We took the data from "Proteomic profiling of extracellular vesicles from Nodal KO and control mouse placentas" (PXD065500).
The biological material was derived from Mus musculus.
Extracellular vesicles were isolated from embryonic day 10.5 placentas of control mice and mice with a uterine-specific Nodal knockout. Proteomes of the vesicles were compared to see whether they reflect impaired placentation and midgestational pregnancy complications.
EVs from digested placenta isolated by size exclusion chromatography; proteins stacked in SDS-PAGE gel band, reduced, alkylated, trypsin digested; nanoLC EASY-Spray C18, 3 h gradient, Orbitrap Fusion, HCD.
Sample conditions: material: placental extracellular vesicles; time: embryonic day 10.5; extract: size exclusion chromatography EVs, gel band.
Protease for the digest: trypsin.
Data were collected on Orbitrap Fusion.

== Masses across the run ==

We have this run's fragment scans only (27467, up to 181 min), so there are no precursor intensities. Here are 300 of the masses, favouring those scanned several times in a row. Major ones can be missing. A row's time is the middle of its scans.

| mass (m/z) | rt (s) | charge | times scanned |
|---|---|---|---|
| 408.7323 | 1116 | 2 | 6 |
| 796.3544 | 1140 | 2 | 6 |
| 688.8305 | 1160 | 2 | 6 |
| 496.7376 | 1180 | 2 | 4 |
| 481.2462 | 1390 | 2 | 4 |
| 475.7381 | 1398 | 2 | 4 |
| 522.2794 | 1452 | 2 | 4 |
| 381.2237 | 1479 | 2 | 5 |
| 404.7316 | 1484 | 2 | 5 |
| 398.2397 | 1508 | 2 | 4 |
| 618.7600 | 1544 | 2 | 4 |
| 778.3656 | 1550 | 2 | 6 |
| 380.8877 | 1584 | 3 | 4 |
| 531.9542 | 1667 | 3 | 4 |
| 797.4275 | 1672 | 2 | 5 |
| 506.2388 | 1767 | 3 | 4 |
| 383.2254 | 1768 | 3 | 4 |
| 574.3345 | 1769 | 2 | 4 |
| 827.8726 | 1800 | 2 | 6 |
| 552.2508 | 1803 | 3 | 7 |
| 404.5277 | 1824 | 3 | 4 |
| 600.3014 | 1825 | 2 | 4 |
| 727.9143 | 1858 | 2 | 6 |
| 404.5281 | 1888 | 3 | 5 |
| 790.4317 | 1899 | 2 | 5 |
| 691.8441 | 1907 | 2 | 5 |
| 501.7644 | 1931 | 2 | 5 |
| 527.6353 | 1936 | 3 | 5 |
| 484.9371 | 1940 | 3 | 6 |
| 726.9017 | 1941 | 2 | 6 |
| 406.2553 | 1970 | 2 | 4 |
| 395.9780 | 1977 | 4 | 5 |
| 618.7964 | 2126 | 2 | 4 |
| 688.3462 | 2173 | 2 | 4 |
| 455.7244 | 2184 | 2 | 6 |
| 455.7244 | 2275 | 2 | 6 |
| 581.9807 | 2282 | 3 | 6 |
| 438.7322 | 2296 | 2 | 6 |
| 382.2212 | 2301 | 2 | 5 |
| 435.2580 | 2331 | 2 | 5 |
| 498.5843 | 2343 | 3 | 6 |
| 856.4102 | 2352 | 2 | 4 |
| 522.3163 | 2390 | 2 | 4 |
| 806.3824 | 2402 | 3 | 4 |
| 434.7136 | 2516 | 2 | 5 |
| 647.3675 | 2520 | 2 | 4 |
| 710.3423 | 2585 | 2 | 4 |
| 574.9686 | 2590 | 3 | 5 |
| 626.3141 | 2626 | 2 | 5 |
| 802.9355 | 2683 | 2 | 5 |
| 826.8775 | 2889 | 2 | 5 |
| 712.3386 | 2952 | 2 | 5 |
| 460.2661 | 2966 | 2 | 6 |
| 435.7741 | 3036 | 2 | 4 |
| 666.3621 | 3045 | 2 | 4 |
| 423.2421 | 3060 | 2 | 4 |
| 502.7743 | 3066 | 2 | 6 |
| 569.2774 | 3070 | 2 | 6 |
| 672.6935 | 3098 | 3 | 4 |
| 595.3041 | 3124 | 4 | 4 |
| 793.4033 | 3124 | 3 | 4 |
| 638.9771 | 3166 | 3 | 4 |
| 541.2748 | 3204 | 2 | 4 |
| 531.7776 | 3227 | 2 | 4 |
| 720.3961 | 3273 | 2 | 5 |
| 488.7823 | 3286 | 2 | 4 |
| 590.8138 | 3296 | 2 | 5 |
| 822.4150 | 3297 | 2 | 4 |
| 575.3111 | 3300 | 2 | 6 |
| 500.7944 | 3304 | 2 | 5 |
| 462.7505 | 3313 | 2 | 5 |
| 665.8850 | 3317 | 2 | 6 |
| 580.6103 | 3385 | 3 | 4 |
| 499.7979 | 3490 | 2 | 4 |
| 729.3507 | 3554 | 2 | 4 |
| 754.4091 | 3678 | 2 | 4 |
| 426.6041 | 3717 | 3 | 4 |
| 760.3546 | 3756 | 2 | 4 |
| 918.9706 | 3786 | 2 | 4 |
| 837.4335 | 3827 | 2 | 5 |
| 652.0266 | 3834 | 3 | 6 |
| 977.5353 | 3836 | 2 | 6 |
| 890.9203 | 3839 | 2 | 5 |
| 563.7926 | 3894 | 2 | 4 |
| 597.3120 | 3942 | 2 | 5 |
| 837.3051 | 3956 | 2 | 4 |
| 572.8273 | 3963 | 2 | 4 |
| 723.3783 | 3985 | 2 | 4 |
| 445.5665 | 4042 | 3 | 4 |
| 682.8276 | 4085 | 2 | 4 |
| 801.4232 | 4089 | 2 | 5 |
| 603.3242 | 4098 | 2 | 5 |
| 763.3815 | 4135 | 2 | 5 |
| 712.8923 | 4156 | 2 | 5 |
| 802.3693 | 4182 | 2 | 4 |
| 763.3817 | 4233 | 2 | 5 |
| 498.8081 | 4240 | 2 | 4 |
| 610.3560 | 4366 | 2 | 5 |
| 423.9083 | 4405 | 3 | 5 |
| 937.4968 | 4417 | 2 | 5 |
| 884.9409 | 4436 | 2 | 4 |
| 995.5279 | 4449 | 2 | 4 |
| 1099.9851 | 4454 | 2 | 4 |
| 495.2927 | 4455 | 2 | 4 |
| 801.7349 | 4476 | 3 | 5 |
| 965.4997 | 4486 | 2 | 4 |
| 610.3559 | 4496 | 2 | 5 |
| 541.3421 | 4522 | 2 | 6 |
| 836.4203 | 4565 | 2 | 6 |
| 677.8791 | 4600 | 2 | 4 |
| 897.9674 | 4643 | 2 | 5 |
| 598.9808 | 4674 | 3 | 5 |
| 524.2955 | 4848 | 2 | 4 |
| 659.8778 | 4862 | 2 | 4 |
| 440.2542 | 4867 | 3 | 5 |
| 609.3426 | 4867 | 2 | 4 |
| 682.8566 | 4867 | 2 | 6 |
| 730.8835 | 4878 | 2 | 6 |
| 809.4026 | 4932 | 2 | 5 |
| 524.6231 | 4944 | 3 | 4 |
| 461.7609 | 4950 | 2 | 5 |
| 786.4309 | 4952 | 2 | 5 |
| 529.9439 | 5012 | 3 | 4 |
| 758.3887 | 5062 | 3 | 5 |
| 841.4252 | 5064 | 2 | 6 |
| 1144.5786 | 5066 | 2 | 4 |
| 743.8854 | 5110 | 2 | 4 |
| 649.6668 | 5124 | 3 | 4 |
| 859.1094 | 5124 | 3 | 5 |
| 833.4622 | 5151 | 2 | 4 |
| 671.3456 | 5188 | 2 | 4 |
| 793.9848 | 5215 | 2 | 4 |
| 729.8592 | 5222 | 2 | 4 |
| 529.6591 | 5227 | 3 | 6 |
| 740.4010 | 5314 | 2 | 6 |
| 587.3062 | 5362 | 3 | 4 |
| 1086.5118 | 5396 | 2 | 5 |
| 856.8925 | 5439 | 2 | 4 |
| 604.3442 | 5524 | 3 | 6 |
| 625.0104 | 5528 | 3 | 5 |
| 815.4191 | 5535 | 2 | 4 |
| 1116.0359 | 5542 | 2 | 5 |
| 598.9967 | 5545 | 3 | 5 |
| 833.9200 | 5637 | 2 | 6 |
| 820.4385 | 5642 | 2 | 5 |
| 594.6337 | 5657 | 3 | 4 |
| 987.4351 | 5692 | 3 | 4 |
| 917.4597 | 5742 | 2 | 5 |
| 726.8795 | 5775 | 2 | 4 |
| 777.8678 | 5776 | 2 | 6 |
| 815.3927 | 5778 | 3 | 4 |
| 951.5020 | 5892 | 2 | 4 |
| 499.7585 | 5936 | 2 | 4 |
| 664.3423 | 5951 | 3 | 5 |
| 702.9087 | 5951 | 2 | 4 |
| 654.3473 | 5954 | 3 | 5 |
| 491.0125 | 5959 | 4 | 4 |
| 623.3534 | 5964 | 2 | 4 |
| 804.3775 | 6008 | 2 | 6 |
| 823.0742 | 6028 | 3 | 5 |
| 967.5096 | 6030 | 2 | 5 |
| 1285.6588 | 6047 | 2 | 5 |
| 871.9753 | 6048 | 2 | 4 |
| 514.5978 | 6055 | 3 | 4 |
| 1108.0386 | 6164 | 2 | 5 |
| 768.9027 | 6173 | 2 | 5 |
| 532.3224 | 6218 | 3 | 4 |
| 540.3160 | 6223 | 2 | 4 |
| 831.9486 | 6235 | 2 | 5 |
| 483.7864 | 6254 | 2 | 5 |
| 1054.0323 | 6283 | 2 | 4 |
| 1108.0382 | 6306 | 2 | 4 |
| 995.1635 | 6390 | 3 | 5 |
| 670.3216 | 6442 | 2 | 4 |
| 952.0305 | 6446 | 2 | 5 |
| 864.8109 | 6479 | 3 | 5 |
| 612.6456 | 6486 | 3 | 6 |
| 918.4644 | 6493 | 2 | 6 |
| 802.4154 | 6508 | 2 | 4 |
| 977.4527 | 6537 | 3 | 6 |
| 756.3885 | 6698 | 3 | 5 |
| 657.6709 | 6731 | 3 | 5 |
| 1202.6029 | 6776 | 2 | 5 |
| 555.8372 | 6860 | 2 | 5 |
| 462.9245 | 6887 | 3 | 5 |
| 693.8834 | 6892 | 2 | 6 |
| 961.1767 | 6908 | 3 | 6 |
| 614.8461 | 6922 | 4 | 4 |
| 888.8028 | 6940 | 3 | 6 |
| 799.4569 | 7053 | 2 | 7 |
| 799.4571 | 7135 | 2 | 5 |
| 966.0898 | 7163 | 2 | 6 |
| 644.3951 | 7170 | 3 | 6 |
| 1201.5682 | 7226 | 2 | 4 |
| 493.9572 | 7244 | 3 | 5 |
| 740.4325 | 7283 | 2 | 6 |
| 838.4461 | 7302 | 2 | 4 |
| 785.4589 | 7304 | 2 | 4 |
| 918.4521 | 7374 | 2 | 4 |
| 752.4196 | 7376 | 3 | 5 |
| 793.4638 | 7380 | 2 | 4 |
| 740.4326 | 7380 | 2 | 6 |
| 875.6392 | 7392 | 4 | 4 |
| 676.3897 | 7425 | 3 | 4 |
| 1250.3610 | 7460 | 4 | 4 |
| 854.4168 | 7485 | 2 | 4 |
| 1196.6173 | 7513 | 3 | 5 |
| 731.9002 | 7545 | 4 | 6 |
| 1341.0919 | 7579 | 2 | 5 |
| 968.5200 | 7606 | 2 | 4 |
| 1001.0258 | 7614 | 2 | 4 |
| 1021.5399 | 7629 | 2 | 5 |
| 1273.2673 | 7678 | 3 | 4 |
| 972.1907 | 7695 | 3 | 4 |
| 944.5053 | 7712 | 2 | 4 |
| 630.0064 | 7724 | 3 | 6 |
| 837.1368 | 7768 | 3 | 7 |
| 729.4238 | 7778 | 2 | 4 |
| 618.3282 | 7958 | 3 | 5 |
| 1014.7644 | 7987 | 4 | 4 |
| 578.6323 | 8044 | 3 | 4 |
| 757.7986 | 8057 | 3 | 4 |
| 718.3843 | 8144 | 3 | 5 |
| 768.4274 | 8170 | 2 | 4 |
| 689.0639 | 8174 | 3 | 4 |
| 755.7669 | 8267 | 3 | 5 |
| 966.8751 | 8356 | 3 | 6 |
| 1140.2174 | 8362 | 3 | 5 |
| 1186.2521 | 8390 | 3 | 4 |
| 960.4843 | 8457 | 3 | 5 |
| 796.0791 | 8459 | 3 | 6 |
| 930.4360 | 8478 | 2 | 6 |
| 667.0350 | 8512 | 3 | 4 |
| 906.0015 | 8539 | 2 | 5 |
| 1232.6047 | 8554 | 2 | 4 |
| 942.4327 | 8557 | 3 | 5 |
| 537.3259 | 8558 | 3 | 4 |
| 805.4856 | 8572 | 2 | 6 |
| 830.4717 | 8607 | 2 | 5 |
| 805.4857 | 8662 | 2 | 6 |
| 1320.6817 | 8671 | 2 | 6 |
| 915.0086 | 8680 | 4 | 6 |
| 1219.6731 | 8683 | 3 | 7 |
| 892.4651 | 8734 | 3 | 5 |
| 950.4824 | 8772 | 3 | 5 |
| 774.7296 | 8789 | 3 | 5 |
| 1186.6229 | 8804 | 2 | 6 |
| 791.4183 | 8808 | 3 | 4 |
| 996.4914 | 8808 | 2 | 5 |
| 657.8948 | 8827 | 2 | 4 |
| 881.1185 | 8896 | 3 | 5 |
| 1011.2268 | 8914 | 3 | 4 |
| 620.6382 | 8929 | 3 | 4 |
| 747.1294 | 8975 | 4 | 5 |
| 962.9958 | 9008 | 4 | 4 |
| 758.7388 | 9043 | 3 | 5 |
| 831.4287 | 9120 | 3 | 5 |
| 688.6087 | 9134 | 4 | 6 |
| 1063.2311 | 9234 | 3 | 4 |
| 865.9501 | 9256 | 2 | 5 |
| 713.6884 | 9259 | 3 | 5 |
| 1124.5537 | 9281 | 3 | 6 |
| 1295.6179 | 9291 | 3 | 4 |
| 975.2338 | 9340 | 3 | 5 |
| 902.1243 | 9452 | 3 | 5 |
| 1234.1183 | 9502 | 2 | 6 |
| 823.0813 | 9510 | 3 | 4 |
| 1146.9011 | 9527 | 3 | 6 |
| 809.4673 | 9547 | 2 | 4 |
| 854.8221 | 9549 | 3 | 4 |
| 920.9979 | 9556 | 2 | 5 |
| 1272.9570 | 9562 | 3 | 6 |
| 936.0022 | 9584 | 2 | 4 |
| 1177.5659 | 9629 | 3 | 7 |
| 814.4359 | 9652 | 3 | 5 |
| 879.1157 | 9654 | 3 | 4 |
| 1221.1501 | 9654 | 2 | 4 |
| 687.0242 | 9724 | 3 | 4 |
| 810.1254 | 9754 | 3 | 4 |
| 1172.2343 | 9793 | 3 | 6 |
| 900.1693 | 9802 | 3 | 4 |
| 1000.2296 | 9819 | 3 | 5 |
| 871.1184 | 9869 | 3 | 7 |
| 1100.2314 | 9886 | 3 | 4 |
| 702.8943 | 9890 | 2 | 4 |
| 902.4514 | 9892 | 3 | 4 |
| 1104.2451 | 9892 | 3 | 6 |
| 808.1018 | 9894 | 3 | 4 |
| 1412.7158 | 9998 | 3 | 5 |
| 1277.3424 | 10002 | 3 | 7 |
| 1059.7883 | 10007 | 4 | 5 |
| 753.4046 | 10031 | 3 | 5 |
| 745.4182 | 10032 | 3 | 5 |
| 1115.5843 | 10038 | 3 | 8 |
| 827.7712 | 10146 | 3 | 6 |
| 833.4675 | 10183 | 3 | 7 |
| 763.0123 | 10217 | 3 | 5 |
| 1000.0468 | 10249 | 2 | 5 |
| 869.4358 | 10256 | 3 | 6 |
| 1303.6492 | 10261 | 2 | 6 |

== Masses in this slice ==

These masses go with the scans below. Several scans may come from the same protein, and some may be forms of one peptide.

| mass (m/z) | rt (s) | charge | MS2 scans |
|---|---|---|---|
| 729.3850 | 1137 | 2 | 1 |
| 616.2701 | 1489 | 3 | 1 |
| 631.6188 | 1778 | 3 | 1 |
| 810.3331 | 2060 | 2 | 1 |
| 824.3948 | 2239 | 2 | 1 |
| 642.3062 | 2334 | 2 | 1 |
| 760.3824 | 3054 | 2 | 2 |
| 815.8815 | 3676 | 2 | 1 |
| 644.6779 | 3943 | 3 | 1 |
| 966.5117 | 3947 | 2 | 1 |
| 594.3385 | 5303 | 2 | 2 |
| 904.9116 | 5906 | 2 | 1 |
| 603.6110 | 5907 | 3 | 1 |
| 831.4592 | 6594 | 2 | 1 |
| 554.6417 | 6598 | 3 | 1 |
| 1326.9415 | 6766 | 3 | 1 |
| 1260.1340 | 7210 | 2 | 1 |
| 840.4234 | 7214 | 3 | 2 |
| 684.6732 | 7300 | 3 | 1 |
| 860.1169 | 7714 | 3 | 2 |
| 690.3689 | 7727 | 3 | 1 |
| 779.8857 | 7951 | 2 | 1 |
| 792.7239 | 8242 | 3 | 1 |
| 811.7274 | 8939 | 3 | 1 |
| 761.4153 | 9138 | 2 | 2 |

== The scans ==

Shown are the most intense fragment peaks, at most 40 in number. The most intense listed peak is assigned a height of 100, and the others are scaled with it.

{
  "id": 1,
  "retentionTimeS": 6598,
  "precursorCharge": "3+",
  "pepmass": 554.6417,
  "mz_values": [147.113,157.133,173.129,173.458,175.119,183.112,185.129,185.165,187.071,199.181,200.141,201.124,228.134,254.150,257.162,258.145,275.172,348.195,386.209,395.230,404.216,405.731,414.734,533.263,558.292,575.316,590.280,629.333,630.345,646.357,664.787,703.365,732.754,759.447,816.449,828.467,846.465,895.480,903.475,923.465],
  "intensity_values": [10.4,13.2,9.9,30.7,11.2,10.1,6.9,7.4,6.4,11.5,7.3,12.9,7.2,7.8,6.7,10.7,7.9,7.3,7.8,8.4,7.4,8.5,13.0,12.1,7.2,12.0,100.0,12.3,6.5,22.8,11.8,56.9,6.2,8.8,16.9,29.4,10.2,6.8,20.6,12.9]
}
Putative peptide: QVALYALSLLGEEQK [99%]
Annotated peaks: y5 590.280; y6 703.365; b8-H2O 828.467; b6 646.357; y8 903.475; y7 816.449; int AL-CO 157.133; int LS 201.124; b6-NH3 629.333; y4 533.263; b5 575.316; y2-NH3 258.145; y1 147.113; b8 846.465; int LS-H2O 183.112; int LS-CO 173.129; b7 759.447; b4-NH3 395.230; y2 275.172; y3-H2O 386.209; y3 404.216; a2 200.141; int ALY 348.195; b5-NH3 558.292; b2 228.134; int AL 185.129; y2-H2O 257.162; b6-NH3 isotope 630.345; int GE 187.071

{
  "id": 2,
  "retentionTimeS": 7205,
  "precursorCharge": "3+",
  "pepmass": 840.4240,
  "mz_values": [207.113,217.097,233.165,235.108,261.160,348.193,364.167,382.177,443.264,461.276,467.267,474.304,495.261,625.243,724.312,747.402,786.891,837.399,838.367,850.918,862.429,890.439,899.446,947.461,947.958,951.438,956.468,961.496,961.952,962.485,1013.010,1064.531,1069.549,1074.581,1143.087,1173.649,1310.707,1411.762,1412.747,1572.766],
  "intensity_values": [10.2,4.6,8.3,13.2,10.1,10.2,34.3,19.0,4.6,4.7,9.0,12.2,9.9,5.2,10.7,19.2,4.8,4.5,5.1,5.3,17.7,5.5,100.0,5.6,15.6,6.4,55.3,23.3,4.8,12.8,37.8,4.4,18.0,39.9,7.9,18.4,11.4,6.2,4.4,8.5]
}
Putative peptide: FSFLLNPQC[+58.0055]THVIVDSADVLSR [90%]
Annotated peaks: y16++ 899.446; y17++ 956.468; y10 1074.581; y18++ 1013.010; b3-H2O 364.167; y9 961.496; y7 747.402; b3 382.177; y11 1173.649; y19++ 1069.549; y8 862.429; y17-NH3++ 947.958; b2 235.108; y9 isotope 962.485; y4 474.304; y12 1310.707; int PQC[+58.0055]THV 724.312; a2 207.113; int SFL 348.193; int FL 261.160; b4 495.261; a4 467.267; y14 1572.766; int FL-CO 233.165; y20++ 1143.087; y13 1411.762; y16-H2O++ 890.439; y15++ 850.918; int PQC[+58.0055]TH 625.243; y14++ 786.891; int SFLL 461.276; b2-H2O 217.097; y13 isotope 1412.747

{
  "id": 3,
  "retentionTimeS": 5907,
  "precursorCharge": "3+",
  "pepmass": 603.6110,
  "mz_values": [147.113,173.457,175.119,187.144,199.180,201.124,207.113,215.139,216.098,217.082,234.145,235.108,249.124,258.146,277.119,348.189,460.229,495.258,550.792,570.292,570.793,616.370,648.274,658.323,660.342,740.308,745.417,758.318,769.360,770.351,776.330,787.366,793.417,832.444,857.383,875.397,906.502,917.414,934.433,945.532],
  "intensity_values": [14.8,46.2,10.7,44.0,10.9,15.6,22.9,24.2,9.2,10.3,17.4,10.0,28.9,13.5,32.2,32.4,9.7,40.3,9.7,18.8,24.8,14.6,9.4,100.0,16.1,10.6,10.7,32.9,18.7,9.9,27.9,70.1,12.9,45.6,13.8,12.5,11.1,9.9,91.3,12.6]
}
Putative peptide: TLSQC[+58.0055]GAGVFEYFNSK [90%]
Annotated peaks: y5 658.323; y7 934.433; y6 787.366; a2 187.144; y4 495.258; b8-H2O 758.318; y3 348.189; int FE 277.119; int FE-CO 249.124; b8 776.330; b2 215.139; y6-H2O 769.360; y2 234.145; int LS 201.124; y1 147.113; b9-H2O 857.383; b9 875.397; y7-NH3 917.414; y6-H2O isotope 770.351; b6 648.274; int SQ 216.098

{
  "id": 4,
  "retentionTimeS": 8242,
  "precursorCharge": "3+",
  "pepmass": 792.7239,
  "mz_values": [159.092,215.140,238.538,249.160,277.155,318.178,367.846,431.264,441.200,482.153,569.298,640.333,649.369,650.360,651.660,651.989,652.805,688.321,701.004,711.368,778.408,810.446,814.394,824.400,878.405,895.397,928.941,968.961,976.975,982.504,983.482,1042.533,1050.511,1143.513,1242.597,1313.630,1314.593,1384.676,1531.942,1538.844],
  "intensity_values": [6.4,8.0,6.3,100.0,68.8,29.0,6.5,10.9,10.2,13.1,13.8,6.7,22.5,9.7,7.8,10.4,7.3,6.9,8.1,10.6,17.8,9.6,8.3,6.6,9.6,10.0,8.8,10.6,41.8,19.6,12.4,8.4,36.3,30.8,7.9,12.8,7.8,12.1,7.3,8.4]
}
Putative peptide: YIFPLDDKAAVC[+58.0055]GFEAFINGK [90%]
Annotated peaks: a2 249.160; b2 277.155; y18++ 976.975; y19++ 1050.511; y10 1143.513; y3 318.178; y6 649.369; y9 982.504; y7 778.408; int PLDDK 569.298; y12 1313.630; y13 1384.676; y4 431.264; y18+++ isotope 651.989; int PLDD 441.200; y15++ 814.394; y11 1242.597; y18+++ 651.660; int PLDDKA 640.333

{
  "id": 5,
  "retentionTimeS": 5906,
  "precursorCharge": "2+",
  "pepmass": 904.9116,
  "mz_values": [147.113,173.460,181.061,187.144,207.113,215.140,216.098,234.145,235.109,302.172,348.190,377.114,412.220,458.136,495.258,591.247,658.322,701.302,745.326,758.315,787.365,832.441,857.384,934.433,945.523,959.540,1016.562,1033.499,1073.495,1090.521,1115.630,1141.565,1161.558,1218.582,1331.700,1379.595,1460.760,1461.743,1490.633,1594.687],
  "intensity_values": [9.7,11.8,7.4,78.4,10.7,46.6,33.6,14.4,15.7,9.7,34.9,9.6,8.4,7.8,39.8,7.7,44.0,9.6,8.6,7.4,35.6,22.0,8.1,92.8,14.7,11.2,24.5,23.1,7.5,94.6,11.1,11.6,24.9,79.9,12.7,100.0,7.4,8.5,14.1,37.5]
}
The same neutral mass as scan 3, at another charge and at about the same time. The peaks in common include that scan's b2, y1, y2, y3, y4, y5, y6 and y7.
Putative peptide: TLSQC[+58.0055]GAGVFEYFNSK [90%]
Annotated peaks: y12 1379.595; y9 1090.521; y7 934.433; y11 1218.582; a2 187.144; b2 215.140; y5 658.322; y4 495.258; y14 1594.687; y6 787.365; y3 348.190; int SQ 216.098; y10 1161.558; y8 1033.499; y2 234.145; y13-NH3 1490.633; b3 302.172; y1 147.113; int SQC[+58.0055] 377.114; y13-H2O++ 745.326; b4-H2O 412.220; b9-H2O 857.384; b5 591.247; y9-NH3 1073.495; b8-H2O 758.315

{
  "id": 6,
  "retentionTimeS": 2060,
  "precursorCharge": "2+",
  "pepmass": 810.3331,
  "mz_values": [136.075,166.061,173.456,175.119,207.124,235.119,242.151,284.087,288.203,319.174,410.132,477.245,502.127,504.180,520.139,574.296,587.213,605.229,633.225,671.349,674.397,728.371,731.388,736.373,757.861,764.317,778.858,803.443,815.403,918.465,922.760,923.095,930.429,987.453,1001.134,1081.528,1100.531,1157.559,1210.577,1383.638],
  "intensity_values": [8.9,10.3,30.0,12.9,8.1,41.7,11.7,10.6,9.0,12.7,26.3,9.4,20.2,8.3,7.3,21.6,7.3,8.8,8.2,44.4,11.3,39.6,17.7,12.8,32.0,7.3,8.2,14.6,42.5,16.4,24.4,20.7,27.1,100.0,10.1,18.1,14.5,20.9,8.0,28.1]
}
Putative peptide: EGDC[+58.0055]GLGDSGPPGTSGR [90%]
Annotated peaks: y11 987.453; y7 671.349; y9 815.403; y8 728.371; y10 930.429; y6 574.296; y13 1157.559; b5-H2O 502.127; y12 1100.531; y1 175.119; y3 319.174; b3-H2O 284.087; y5 477.245; a6 605.229; b6 633.225; b5 520.139

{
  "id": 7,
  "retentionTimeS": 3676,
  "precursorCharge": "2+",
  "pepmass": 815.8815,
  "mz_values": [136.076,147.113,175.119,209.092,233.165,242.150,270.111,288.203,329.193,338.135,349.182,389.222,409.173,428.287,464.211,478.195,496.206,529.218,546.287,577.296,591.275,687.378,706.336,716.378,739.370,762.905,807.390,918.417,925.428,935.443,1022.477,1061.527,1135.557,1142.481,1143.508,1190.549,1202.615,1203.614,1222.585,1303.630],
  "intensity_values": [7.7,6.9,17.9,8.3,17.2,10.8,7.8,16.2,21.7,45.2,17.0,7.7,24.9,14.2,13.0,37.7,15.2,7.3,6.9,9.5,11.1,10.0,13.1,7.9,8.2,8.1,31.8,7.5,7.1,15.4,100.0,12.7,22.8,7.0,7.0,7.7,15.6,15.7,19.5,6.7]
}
Putative peptide: (pyro)-QPEASISQTEIDSSR [99%]
Annotated peaks: y9 1022.477; b3 338.135; b5-H2O 478.195; y7 807.390; b4 409.173; y10 1135.557; y11 1222.585; y1 175.119; y3 349.182; y8 935.443; b5 496.206; y6 706.336; y4 464.211; b6-H2O 591.275; y5 577.296; b2 209.092; y8-NH3 918.417; b9 925.428

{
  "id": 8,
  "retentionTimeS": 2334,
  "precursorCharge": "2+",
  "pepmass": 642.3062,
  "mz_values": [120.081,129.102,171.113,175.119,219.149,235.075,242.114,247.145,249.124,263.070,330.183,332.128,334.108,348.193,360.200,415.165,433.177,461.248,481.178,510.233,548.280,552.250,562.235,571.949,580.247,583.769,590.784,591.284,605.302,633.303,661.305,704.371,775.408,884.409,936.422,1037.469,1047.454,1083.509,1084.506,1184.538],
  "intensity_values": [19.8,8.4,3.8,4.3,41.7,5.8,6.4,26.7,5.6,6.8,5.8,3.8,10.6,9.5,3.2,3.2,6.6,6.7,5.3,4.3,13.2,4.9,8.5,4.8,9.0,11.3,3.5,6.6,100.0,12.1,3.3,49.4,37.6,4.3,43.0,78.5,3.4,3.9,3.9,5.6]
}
Putative peptide: VFTC[+58.0055]AVGSTANR [90%]
Annotated peaks: y6 605.302; y10 1037.469; y7 704.371; y9 936.422; a2 219.149; y8 775.408; b2 247.145; immonium F 120.081; y5 548.280; p-H2O++ 633.303; y11-H2O++ 583.769; int TC[+58.0055]A 334.108; b3 348.193; b5 580.247; b5-H2O 562.235; int TC[+58.0055] 263.070; y4 461.248; int TC[+58.0055]AV 433.177; int TC[+58.0055]-CO 235.075; b3-H2O 330.183; int FT 249.124; y11 1184.538; int FTC[+58.0055]A 481.178; a5 552.250; y1 175.119; y10-H2O++ 510.233; int AV 171.113; int C[+58.0055]AV 332.128; b6-H2O 661.305; y3 360.200

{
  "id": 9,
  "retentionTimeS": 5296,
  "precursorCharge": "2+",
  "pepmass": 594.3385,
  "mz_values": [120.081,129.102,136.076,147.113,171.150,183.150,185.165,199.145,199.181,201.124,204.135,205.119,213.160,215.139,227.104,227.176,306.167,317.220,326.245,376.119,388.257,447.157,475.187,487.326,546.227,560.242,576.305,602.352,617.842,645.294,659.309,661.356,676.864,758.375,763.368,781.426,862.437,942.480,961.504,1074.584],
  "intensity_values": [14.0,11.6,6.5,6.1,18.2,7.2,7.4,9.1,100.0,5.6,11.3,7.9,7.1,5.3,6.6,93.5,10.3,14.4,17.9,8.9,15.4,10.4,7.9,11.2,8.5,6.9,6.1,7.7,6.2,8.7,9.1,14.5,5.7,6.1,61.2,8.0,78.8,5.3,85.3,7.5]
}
Putative peptide: LLVVC[+58.0055]DVALGK [90%]
Annotated peaks: a2 199.181; b2 227.176; y9 961.504; y8 862.437; y7 763.368; int VV-CO 171.150; b3 326.245; y4 388.257; y3 317.220; y1-H2O 129.102; y2 204.135; y5 487.326; int C[+58.0055]DVA 447.157; int VV 199.145; int VC[+58.0055]D 376.119; int VVC[+58.0055]D 475.187; y6 602.352; y10 1074.584; int LV-CO 185.165; int LV 213.160; y1 147.113

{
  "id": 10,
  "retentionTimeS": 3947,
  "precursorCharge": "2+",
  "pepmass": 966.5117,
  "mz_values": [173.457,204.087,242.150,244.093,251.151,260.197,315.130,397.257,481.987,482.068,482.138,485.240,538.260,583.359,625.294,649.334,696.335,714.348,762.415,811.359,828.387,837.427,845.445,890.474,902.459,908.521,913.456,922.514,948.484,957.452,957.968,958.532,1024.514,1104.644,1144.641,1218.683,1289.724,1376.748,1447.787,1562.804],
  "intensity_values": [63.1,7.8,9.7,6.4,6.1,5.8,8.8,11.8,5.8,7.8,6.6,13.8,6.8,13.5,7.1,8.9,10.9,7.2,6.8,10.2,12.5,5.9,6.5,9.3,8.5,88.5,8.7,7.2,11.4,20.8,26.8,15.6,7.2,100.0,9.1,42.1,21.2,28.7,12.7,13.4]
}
Putative peptide: AGLQDASANPVPLDSVHIK [99%]
Annotated peaks: y10 1104.644; y8 908.521; y11 1218.683; y13 1376.748; y12 1289.724; b5 485.240; y5 583.359; y15 1562.804; y14 1447.787; b9 828.387; y3 397.257; b8-H2O 696.335; b9-NH3 811.359; b3 242.150; int PLDSVH 649.334; int QDA 315.130; b11 1024.514; b8 714.348; b7-H2O 625.294; b6-H2O 538.260; int QD 244.093; int HI 251.151; y16-NH3++ 837.427; y2 260.197

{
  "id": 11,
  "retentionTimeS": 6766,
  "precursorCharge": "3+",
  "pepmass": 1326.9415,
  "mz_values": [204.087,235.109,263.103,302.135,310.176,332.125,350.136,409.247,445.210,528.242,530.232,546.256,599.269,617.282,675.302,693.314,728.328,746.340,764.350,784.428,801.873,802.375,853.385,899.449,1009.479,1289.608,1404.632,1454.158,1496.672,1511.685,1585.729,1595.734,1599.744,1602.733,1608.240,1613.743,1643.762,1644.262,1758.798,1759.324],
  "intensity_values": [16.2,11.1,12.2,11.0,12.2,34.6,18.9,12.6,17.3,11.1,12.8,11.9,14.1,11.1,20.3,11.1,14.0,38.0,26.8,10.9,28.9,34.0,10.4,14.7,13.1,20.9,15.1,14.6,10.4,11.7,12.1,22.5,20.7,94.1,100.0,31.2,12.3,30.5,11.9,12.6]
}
Putative peptide: DFSLTEAPPGYDSVHGVSETTSVPTDFQDDEFVVYK [90%]
Annotated peaks: y29++ 1608.240; y13 1602.733; b7-H2O 746.340; b3-H2O 332.125; y13++ isotope 802.375; y30++ isotope 1644.262; y13++ 801.873; b7 764.350; y10 1289.608; y29-NH3++ 1599.744; b6-H2O 675.302; b3 350.136; b4-H2O 445.210; y11 1404.632; y7 899.449; int PPGYD 530.232; y32++ isotope 1759.324; y3 409.247; y30++ 1643.762; b2 263.103; y2 310.176; y13-NH3 1585.729; b5-H2O 546.256; y32++ 1758.798; a2 235.109; b6 693.314; int TEA 302.135; y6 784.428

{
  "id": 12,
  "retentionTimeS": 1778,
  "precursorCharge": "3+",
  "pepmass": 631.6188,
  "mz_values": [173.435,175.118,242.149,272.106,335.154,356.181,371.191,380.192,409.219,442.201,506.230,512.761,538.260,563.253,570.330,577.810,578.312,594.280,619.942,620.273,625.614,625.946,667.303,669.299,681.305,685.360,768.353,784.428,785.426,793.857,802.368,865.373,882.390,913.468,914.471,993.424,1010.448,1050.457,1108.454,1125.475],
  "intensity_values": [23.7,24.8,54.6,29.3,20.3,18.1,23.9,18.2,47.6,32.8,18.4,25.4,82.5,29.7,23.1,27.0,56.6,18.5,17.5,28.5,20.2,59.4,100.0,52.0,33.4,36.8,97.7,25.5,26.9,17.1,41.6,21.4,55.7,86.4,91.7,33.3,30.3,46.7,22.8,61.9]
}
Putative peptide: C[+58.0055]KIEHVDQNTEEFSR [90%]
Annotated peaks: y5 667.303; y4 538.260; p-NH3+++ 625.946; y7 882.390; b5 669.299; y3 409.219; y13++ 802.368; y11++ 681.305; b7++ 442.201; y8 1010.448; b9++ 563.253; b2-H2O 272.106; y1 175.118; b5++ 335.154; p-H2O+++ 625.614; b8++ 506.230; int IEH 380.192; y13-NH3++ 793.857

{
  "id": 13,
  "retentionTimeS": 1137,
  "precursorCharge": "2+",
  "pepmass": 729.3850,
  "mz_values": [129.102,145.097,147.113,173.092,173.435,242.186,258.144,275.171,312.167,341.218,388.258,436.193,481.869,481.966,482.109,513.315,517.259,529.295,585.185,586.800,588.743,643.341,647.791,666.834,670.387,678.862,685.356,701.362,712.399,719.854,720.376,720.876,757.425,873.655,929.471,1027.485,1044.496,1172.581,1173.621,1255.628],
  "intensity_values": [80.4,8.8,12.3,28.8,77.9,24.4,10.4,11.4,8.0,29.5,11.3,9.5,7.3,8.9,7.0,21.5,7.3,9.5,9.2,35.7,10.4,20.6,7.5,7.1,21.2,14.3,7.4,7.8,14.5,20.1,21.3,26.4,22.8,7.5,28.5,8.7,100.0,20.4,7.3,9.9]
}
Putative peptide: TALKN(deam)GDSPGQLQK [99%]
Annotated peaks: y10 1044.496; y1-H2O 129.102; y11++ 586.800; b2 173.092; y9 929.471; p-NH3++ 720.876; int LK 242.186; y7 757.425; p-H2O++ 720.376; y6 670.387; y12++ 643.341; y11 1172.581; y13++ 678.862; y1 147.113; y2 275.171; y3 388.258; y2-NH3 258.144; b5 529.295; a2 145.097; y10-NH3 1027.485

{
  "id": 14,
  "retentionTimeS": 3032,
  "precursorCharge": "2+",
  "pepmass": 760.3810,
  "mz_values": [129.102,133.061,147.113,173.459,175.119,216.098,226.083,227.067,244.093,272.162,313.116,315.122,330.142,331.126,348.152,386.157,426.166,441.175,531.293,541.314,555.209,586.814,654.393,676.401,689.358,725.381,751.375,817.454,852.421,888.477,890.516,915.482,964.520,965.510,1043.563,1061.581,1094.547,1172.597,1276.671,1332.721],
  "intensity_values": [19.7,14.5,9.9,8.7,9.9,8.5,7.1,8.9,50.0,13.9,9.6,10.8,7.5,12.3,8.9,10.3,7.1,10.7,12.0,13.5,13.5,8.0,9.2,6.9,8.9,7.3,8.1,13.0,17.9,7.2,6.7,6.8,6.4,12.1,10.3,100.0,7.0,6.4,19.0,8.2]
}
Putative peptide: DQSQPFYLGHTVK [99%]
Annotated peaks: y9 1061.581; b2 244.093; y1-H2O 129.102; y11 1276.671; y5 541.314; y7 817.454; b3 331.126; y9++ 531.293; b4-H2O 441.175; y9-H2O 1043.563; y1 147.113; b3-H2O 313.116; y6 654.393; b2-NH3 227.067; a2 216.098; p-H2O++ 751.375; y10-NH3++ 586.814; b2-H2O 226.083; y8 964.520

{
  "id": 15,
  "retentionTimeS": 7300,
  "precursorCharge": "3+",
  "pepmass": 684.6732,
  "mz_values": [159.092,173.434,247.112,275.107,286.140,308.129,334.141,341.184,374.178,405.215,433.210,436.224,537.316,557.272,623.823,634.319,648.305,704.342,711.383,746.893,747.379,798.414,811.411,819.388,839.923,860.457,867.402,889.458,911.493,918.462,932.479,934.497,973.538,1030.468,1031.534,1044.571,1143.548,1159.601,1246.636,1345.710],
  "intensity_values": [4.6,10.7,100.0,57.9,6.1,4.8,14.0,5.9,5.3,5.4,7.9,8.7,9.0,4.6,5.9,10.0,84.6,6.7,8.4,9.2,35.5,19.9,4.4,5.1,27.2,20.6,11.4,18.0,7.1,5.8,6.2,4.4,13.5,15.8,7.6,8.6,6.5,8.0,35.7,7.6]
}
Putative peptide: C[+58.0055]LVGEFVSDALLVPDKC[+58.0055]K [90%]
Annotated peaks: a2 247.112; y5 648.305; b2 275.107; y11 1246.636; y6 747.379; y15++ 839.923; y7 860.457; y16++ 889.458; int GEF 334.141; y8 973.538; y13++ 746.893; y3 436.224; y9 1044.571; y10 1159.601; int VGEF 433.210; y12 1345.710; int VGE 286.140; int PDK 341.184; y11++ 623.823; b3 374.178; y2 308.129; y14++ 811.411

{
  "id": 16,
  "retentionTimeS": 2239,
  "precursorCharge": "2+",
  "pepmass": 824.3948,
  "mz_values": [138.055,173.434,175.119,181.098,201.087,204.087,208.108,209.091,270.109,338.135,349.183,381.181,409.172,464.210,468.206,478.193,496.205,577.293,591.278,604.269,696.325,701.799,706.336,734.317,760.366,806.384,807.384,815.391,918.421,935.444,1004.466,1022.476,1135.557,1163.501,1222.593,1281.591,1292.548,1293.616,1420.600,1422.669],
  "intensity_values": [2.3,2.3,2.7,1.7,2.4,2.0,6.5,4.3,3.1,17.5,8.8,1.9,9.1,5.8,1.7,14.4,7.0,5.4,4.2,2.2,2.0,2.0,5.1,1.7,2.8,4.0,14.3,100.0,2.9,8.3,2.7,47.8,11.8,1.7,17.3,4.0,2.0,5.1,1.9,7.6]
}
Relative to scan 7, the neutral mass is about 17.03 Da heavier. Shared peaks include that scan's y4, y5, y6, y7, y8, y9, y10 and y11.
Putative peptide: QPEASISQTEIDSSR [99%]
Annotated peaks: p-H2O++ 815.391; y9 1022.476; b3-NH3 338.135; y11 1222.593; y7 807.384; y10 1135.557; b4-NH3 409.172; y3 349.183; y8 935.444; y13 1422.669; b5-NH3 496.205; b2-H2O 208.108; y4 464.210; y5 577.293; y12 1293.616; y6 706.336; b2-NH3 209.091; b12-H2O 1281.591; y8-NH3 918.421; y14++ 760.366; y1 175.119; y9-H2O 1004.466; int EA 201.087; b7-NH3 696.325

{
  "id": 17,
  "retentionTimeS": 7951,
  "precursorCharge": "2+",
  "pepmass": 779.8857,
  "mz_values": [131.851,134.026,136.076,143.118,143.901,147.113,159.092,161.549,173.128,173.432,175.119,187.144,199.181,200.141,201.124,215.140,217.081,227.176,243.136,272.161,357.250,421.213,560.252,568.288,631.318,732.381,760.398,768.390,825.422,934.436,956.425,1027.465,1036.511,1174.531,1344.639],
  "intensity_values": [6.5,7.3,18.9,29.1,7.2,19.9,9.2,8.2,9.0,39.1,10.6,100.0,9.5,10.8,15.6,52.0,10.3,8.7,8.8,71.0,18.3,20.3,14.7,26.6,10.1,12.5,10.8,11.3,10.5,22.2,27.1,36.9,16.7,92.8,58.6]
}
Putative peptide: TLGIFANC[+58.0055]IFC[+58.0055]LK [90%]
Annotated peaks: a2 187.144; y9 1174.531; b3 272.161; y11 1344.639; b2 215.140; y8 1027.465; y7 956.425; y4 568.288; y3 421.213; y1 147.113

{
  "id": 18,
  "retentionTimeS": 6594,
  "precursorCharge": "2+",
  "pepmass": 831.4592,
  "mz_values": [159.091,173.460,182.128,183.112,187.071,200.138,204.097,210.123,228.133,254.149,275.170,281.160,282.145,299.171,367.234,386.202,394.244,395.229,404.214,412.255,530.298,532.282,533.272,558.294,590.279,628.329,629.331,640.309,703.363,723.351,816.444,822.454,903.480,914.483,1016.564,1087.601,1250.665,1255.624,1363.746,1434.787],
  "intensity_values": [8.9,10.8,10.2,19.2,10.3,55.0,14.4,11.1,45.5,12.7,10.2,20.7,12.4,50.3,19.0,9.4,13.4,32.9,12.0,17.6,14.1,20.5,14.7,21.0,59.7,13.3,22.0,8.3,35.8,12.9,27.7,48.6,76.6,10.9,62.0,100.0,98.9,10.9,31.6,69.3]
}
Same neutral mass as scan 1, at another charge and at about the same time. The peaks in common include that scan's b2, y2, y3, y5, y6, y7 and y8.
Putative peptide: QVALYALSLLGEEQK [99%]
Annotated peaks: y10 1087.601; y11 1250.665; y8 903.480; y13 1434.787; y9 1016.564; y5 590.279; a2 200.138; b3 299.171; p-H2O++ 822.454; b2 228.133; y6 703.363; b4-NH3 395.229; y12 1363.746; y7 816.444; b6-NH3 629.331; b5-NH3 558.294; b3-H2O 281.160; b4 412.255; b4-H2O 394.244; b3-NH3 282.145; y3 404.214; b2-H2O 210.123; int GE 187.071; y2 275.170; y3-H2O 386.202

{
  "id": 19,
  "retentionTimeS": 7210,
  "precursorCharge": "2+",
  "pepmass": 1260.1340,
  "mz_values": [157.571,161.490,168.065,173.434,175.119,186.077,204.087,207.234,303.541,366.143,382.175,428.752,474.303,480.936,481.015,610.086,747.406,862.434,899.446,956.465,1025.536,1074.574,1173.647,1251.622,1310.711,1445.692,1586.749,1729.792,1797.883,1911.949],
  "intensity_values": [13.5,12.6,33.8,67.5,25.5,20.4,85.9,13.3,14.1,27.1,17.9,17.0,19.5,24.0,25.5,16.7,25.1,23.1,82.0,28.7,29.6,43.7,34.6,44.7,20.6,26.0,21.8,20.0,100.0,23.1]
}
The same neutral mass as scan 2, at another charge and at about the same time. The peaks in common include that scan's y4, y7, y8, y10, y11, y12, y16++ and y17++.
Putative peptide: FSFLLNPQC[+58.0055]THVIVDSADVLSR [90%]
Annotated peaks: y16 1797.883; y16++ 899.446; p-NH3++ 1251.622; y10 1074.574; y11 1173.647; y17++ 956.465; b12 1445.692; y1 175.119; y7 747.406; y17 1911.949; y8 862.434; y12 1310.711; y4 474.303; b3 382.175

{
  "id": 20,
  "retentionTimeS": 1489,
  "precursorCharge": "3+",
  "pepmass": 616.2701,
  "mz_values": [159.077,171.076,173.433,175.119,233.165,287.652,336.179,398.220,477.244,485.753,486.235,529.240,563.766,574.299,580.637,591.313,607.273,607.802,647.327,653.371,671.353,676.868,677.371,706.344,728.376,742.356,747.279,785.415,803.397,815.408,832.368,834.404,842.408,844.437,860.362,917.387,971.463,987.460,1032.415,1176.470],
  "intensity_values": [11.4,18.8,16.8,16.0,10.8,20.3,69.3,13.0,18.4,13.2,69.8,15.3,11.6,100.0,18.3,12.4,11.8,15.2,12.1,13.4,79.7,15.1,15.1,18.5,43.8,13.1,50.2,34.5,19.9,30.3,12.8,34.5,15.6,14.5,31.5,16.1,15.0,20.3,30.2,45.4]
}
Compared with scan 6, this peptide measures about 227.14 Da heavier. The peaks in common include that scan's y1, y5, y6, y7, y8, y9 and y11. Shifted by that mass: that scan's b5 to 747.279 (b7 here), b6 to 860.362 (b8 here).
Putative peptide: AREGDC[+58.0055]GLGDSGPPGTSGR [90%]
Annotated peaks: y6 574.299; y7 671.353; y7++ 336.179; b7 747.279; b12 1176.470; y8 728.376; b8 860.362; y9 815.408; b10 1032.415; y6++ 287.652; y11 987.460; y5 477.244; b9 917.387; y1 175.119; b5 529.240; a8 832.368; int GT 159.077
Probable second peptide in the scan: FLHQDIDSTR, charge 2, m/z 616.31; its peaks: b3 398.220; y5 591.313; y6 706.344; y7 834.404; y8 971.463

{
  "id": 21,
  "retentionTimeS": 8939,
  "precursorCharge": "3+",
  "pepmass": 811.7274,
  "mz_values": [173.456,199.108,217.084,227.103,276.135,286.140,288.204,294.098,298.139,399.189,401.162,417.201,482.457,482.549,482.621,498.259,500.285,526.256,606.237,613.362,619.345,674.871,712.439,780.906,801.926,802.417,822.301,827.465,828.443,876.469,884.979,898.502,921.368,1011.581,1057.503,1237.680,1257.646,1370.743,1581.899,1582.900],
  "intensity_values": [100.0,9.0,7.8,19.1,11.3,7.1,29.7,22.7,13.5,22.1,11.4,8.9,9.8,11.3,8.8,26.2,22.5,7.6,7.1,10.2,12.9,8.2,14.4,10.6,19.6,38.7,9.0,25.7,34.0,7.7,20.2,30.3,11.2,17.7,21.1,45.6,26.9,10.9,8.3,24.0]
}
Putative peptide: ESEAC[+58.0055]MLVFQPELADVLPDLR [90%]
Annotated peaks: y11 1237.680; y8 898.502; y2 288.204; y7 827.465; y4 500.285; y9 1011.581; y6 712.439; y11++ 619.345; b8 921.368; y5 613.362; b7 822.301; y12-NH3++ 674.871; b2 217.084; int PELAD 526.256; int ADV 286.140

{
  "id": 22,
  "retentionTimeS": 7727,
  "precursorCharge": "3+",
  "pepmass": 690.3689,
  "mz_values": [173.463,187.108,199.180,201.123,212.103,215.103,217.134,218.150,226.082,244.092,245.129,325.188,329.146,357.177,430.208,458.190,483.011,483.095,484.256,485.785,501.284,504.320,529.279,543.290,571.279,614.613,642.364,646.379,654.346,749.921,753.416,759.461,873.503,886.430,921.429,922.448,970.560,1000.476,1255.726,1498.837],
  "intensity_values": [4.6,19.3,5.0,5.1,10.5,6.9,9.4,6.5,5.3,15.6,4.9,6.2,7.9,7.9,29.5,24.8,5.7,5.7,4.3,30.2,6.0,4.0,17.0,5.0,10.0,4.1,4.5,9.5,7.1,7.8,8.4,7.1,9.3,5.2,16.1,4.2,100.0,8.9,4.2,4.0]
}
Putative peptide: DVNEIPFANVPNISELVAK [99%]
Annotated peaks: y9 970.560; y9++ 485.785; int PFAN 430.208; b4 458.190; a2 187.108; int PFANV 529.279; int NE 244.092; int PN 212.103; b5 571.279; y6 646.379; int PF-CO 217.134; y8 873.503; b9 1000.476; b3 329.146; int NEI 357.177; y14++ 749.921; y7 759.461; int PNISEL 654.346; b2 215.103; y2 218.150; int PNI 325.188; int NE-H2O 226.082; b8 886.430; y2-NH3 201.123; int PF 245.129; y14 1498.837

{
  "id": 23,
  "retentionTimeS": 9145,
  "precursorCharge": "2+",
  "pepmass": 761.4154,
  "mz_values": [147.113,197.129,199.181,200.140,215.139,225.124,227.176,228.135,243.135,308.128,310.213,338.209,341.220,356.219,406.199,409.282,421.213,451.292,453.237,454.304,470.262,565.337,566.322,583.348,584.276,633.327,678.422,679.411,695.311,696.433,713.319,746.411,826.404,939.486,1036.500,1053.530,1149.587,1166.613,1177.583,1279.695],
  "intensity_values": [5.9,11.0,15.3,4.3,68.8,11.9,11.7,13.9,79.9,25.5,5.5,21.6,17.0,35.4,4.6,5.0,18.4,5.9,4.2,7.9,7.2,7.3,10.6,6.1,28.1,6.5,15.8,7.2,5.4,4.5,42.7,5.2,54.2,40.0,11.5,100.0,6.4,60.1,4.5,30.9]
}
Putative peptide: ELLLNLIEYLC[+58.0055]K [90%]
Annotated peaks: y8 1053.530; b2 243.135; a2 215.139; y9 1166.613; y6 826.404; y5 713.319; y7 939.486; b3 356.219; y10 1279.695; y4 584.276; y2 308.128; b3-H2O 338.209; y3 421.213; int LLN 341.220; b6-H2O 678.422; int LL-CO 199.181; int LN 228.135; b2-H2O 225.124; int LL 227.176; y8-NH3 1036.500; b5-NH3 566.322; int LLLN 454.304; b5-H2O 565.337; int NLIE 470.262; y9-NH3 1149.587; b5 583.348; b4-H2O 451.292; y1 147.113; y5-H2O 695.311; int IEY 406.199; b6 696.433; int LN-CO 200.140

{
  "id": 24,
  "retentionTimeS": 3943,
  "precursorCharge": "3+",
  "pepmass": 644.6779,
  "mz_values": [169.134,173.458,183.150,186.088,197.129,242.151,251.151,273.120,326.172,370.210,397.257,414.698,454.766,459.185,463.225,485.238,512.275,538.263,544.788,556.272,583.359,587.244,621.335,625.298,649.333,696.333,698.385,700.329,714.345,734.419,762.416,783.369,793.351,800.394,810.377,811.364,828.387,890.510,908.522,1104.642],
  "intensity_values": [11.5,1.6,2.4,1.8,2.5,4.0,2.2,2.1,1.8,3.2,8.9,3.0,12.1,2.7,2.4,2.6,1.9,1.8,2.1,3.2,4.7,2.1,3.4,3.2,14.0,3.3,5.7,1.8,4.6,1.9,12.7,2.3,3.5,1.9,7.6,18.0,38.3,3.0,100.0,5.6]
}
Same neutral mass as scan 10, at another charge and at about the same time. The peaks in common include that scan's b3, b5, b8, b9, y3, y5, y8 and y10.
Putative peptide: AGLQDASANPVPLDSVHIK [99%]
Annotated peaks: y8 908.522; b9 828.387; b9-NH3 811.364; int PLDSVH 649.333; y8++ 454.766; int PV-CO 169.134; y3 397.257; b9-H2O 810.377; y6 698.385; y10 1104.642; y5 583.359; b8 714.345; b3 242.151; b8-H2O 696.333; b4 370.210; b6 556.272; b7-H2O 625.298; y8-H2O 890.510; b5 485.238; int PV 197.129; int HI 251.151; int SAN 273.120; int PLDSV 512.275; a9 800.394; int PLD 326.172; int AN 186.088; b6-H2O 538.263

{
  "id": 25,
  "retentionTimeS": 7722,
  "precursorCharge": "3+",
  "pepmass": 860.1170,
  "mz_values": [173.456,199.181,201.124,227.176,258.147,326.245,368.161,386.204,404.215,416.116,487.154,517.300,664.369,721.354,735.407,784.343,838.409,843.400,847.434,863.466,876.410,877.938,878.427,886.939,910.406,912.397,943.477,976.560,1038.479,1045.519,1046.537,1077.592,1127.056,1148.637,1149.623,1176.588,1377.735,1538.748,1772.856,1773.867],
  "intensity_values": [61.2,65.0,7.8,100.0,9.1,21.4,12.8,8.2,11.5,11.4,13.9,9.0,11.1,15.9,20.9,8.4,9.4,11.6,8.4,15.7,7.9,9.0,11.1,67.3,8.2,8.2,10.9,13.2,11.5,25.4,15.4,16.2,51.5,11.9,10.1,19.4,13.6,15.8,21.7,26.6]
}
Putative peptide: LLVYGFIPHC[+58.0055]TQATLQAFIQEK [90%]
Annotated peaks: b2 227.176; y15++ 886.939; a2 199.181; y19++ 1127.056; y15 isotope 1773.867; y18++ 1045.519; y15 1772.856; b3 326.245; y6 735.407; y20++ 1176.588; y9 1077.592; y13 1538.748; y7 863.466; y12 1377.735; y8 976.560; int YGF 368.161; y10 1148.637; y3 404.215; y5 664.369; y15-NH3++ 878.427; y16++ 943.477; y10 isotope 1149.623; y14++ 838.409; y2-H2O 258.147; y15-H2O++ 877.938; y4 517.300; y3-H2O 386.204

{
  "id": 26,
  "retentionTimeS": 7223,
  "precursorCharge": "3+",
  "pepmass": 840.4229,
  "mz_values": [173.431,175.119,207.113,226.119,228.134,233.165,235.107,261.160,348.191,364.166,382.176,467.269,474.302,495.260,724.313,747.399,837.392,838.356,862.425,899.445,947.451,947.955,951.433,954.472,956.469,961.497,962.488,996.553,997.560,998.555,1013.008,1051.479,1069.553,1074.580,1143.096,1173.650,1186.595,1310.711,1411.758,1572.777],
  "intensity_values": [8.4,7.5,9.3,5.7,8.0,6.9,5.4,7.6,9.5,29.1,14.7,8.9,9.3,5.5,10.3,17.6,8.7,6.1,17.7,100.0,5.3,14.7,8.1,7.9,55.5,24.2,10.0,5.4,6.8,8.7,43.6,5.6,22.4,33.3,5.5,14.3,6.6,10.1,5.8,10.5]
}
The same precursor as scan 2 and at about the same time. Shared peaks include that scan's y12, y13, y14, y16++, y17++, y18++, y19++ and y20++.
Putative peptide: FSFLLNPQC[+58.0055]THVIVDSADVLSR [90%]
Annotated peaks: y16++ 899.445; y17++ 956.469; y18++ 1013.008; y10 1074.580; b3-H2O 364.166; y9 961.497; y19++ 1069.553; y8 862.425; y7 747.399; b3 382.176; y17-NH3++ 947.955; y11 1173.650; y14 1572.777; int PQC[+58.0055]THV 724.313; y12 1310.711; y9 isotope 962.488; int SFL 348.191; a2 207.113; y4 474.302; a4 467.269; int LN 228.134; int FL 261.160; y1 175.119; int FL-CO 233.165; y21++ 1186.595; y13 1411.758; int PQ 226.119; b4 495.260; y20++ 1143.096; b2 235.107; y17-H2O++ 947.451

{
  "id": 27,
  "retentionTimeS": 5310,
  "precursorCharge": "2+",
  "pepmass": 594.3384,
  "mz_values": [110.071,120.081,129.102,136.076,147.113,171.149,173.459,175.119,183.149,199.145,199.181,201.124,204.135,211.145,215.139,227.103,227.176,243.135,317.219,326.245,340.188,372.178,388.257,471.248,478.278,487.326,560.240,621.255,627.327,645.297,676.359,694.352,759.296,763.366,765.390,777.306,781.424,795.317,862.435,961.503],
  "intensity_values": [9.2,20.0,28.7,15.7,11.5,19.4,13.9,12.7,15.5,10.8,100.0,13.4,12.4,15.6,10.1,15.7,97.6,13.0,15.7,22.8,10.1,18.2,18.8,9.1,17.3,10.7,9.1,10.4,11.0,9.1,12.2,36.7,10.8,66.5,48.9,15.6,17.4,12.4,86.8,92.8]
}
The same precursor as scan 9 and at about the same time. Shared peaks include scan 9's y1, y2, y3, y4, y5, y7, y8 and y9.
Putative peptide: LLVVC[+58.0055]DVALGK [90%]
Annotated peaks: a2 199.181; b2 227.176; y9 961.503; y8 862.435; y7 763.366; y1-H2O 129.102; b3 326.245; int VV-CO 171.149; y4 388.257; y3 317.219; y2 204.135; y1 147.113; int VV 199.145; y5 487.326

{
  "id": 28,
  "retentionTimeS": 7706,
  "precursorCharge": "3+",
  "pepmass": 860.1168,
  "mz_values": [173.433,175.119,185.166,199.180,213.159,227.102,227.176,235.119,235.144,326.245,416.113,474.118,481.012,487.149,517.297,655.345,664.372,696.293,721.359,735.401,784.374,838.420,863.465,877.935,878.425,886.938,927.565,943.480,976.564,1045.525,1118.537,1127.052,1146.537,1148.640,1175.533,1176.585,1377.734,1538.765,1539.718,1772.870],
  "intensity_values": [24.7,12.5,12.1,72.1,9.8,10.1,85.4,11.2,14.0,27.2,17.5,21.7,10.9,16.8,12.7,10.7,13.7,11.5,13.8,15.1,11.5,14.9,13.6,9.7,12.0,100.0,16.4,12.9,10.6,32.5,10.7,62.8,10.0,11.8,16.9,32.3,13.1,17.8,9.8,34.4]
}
Same precursor as scan 25 and at about the same time. Recurring here: that scan's y13, y14++, y15, y15++, y16++, y18++, y19++ and y20++.
Putative peptide: LLVYGFIPHC[+58.0055]TQATLQAFIQEK [90%]
Annotated peaks: y15++ 886.938; b2 227.176; a2 199.180; y19++ 1127.052; y15 1772.870; y18++ 1045.525; y20++ 1176.585; b3 326.245; y13 1538.765; y6 735.401; y14++ 838.420; y5 664.372; y7 863.465; y12 1377.734; y16++ 943.480; y4 517.297; int LV-CO 185.166; y15-NH3++ 878.425; y10 1148.640; int PH 235.119; y19-NH3++ 1118.537; y8 976.564; int LV 213.159; y15-H2O++ 877.935

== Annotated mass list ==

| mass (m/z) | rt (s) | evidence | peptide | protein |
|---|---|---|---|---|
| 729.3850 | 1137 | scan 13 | TALKN(deam)GDSPGQLQK | Parp4 |
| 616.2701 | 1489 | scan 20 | AREGDC[+58.0055]GLGDSGPPGTSGR | Cpd |
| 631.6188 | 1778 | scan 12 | C[+58.0055]KIEHVDQNTEEFSR | Parp4 |
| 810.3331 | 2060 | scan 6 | EGDC[+58.0055]GLGDSGPPGTSGR | Cpd |
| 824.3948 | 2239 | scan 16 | QPEASISQTEIDSSR | Parp4 |
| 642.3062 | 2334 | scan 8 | VFTC[+58.0055]AVGSTANR | Parp4 |
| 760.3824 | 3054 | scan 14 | DQSQPFYLGHTVK | C1galt1c1 |
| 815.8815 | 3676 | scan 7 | (pyro)-QPEASISQTEIDSSR | Parp4 |
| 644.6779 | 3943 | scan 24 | AGLQDASANPVPLDSVHIK | Parp4 |
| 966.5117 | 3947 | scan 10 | AGLQDASANPVPLDSVHIK | Parp4 |
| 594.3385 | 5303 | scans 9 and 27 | LLVVC[+58.0055]DVALGK | Parp4 |
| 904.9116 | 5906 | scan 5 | TLSQC[+58.0055]GAGVFEYFNSK | Parp4 |
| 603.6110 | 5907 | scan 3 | TLSQC[+58.0055]GAGVFEYFNSK | Parp4 |
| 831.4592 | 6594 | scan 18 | QVALYALSLLGEEQK | Parp4 |
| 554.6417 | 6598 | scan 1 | QVALYALSLLGEEQK | Parp4 |
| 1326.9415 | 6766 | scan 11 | DFSLTEAPPGYDSVHGVSETTSVPTDFQDDEFVVYK | Parp4 |
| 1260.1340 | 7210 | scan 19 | FSFLLNPQC[+58.0055]THVIVDSADVLSR | Parp4 |
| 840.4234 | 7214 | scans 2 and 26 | FSFLLNPQC[+58.0055]THVIVDSADVLSR | Parp4 |
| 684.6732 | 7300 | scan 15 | C[+58.0055]LVGEFVSDALLVPDKC[+58.0055]K | App |
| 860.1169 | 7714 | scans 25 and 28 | LLVYGFIPHC[+58.0055]TQATLQAFIQEK | Parp4 |
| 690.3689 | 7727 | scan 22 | DVNEIPFANVPNISELVAK | Parp4 |
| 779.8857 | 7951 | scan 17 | TLGIFANC[+58.0055]IFC[+58.0055]LK | Parp4 |
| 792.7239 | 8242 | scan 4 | YIFPLDDKAAVC[+58.0055]GFEAFINGK | Parp4 |
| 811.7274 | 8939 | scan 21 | ESEAC[+58.0055]MLVFQPELADVLPDLR | Parp4 |
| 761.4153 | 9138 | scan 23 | ELLLNLIEYLC[+58.0055]K | Cpd |

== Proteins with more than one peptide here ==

- Scans 1, 2, 3, 4, 5, 7, 8, 9, 10, 11, 12, 13, 16, 17, 18, 19, 21, 22, 24, 25, 26, 27 and 28: 15 peptides of Protein mono-ADP-ribosyltransferase PARP4 (Parp4, E9PYK3). These scans cover residues 2-14, 37-58, 299-312, 373-387, 492-502, 510-545, 604-622, 650-670, 845-865, 890-904, 992-1003, 1008-1023, 1077-1098, 1175-1193 and 1208-1222 of its 1969 residues.
- Scans 6, 20 and 23: 3 peptides of Carboxypeptidase D (Cpd, O89001). These scans cover residues 189-207 and 571-582 of its 1377 residues.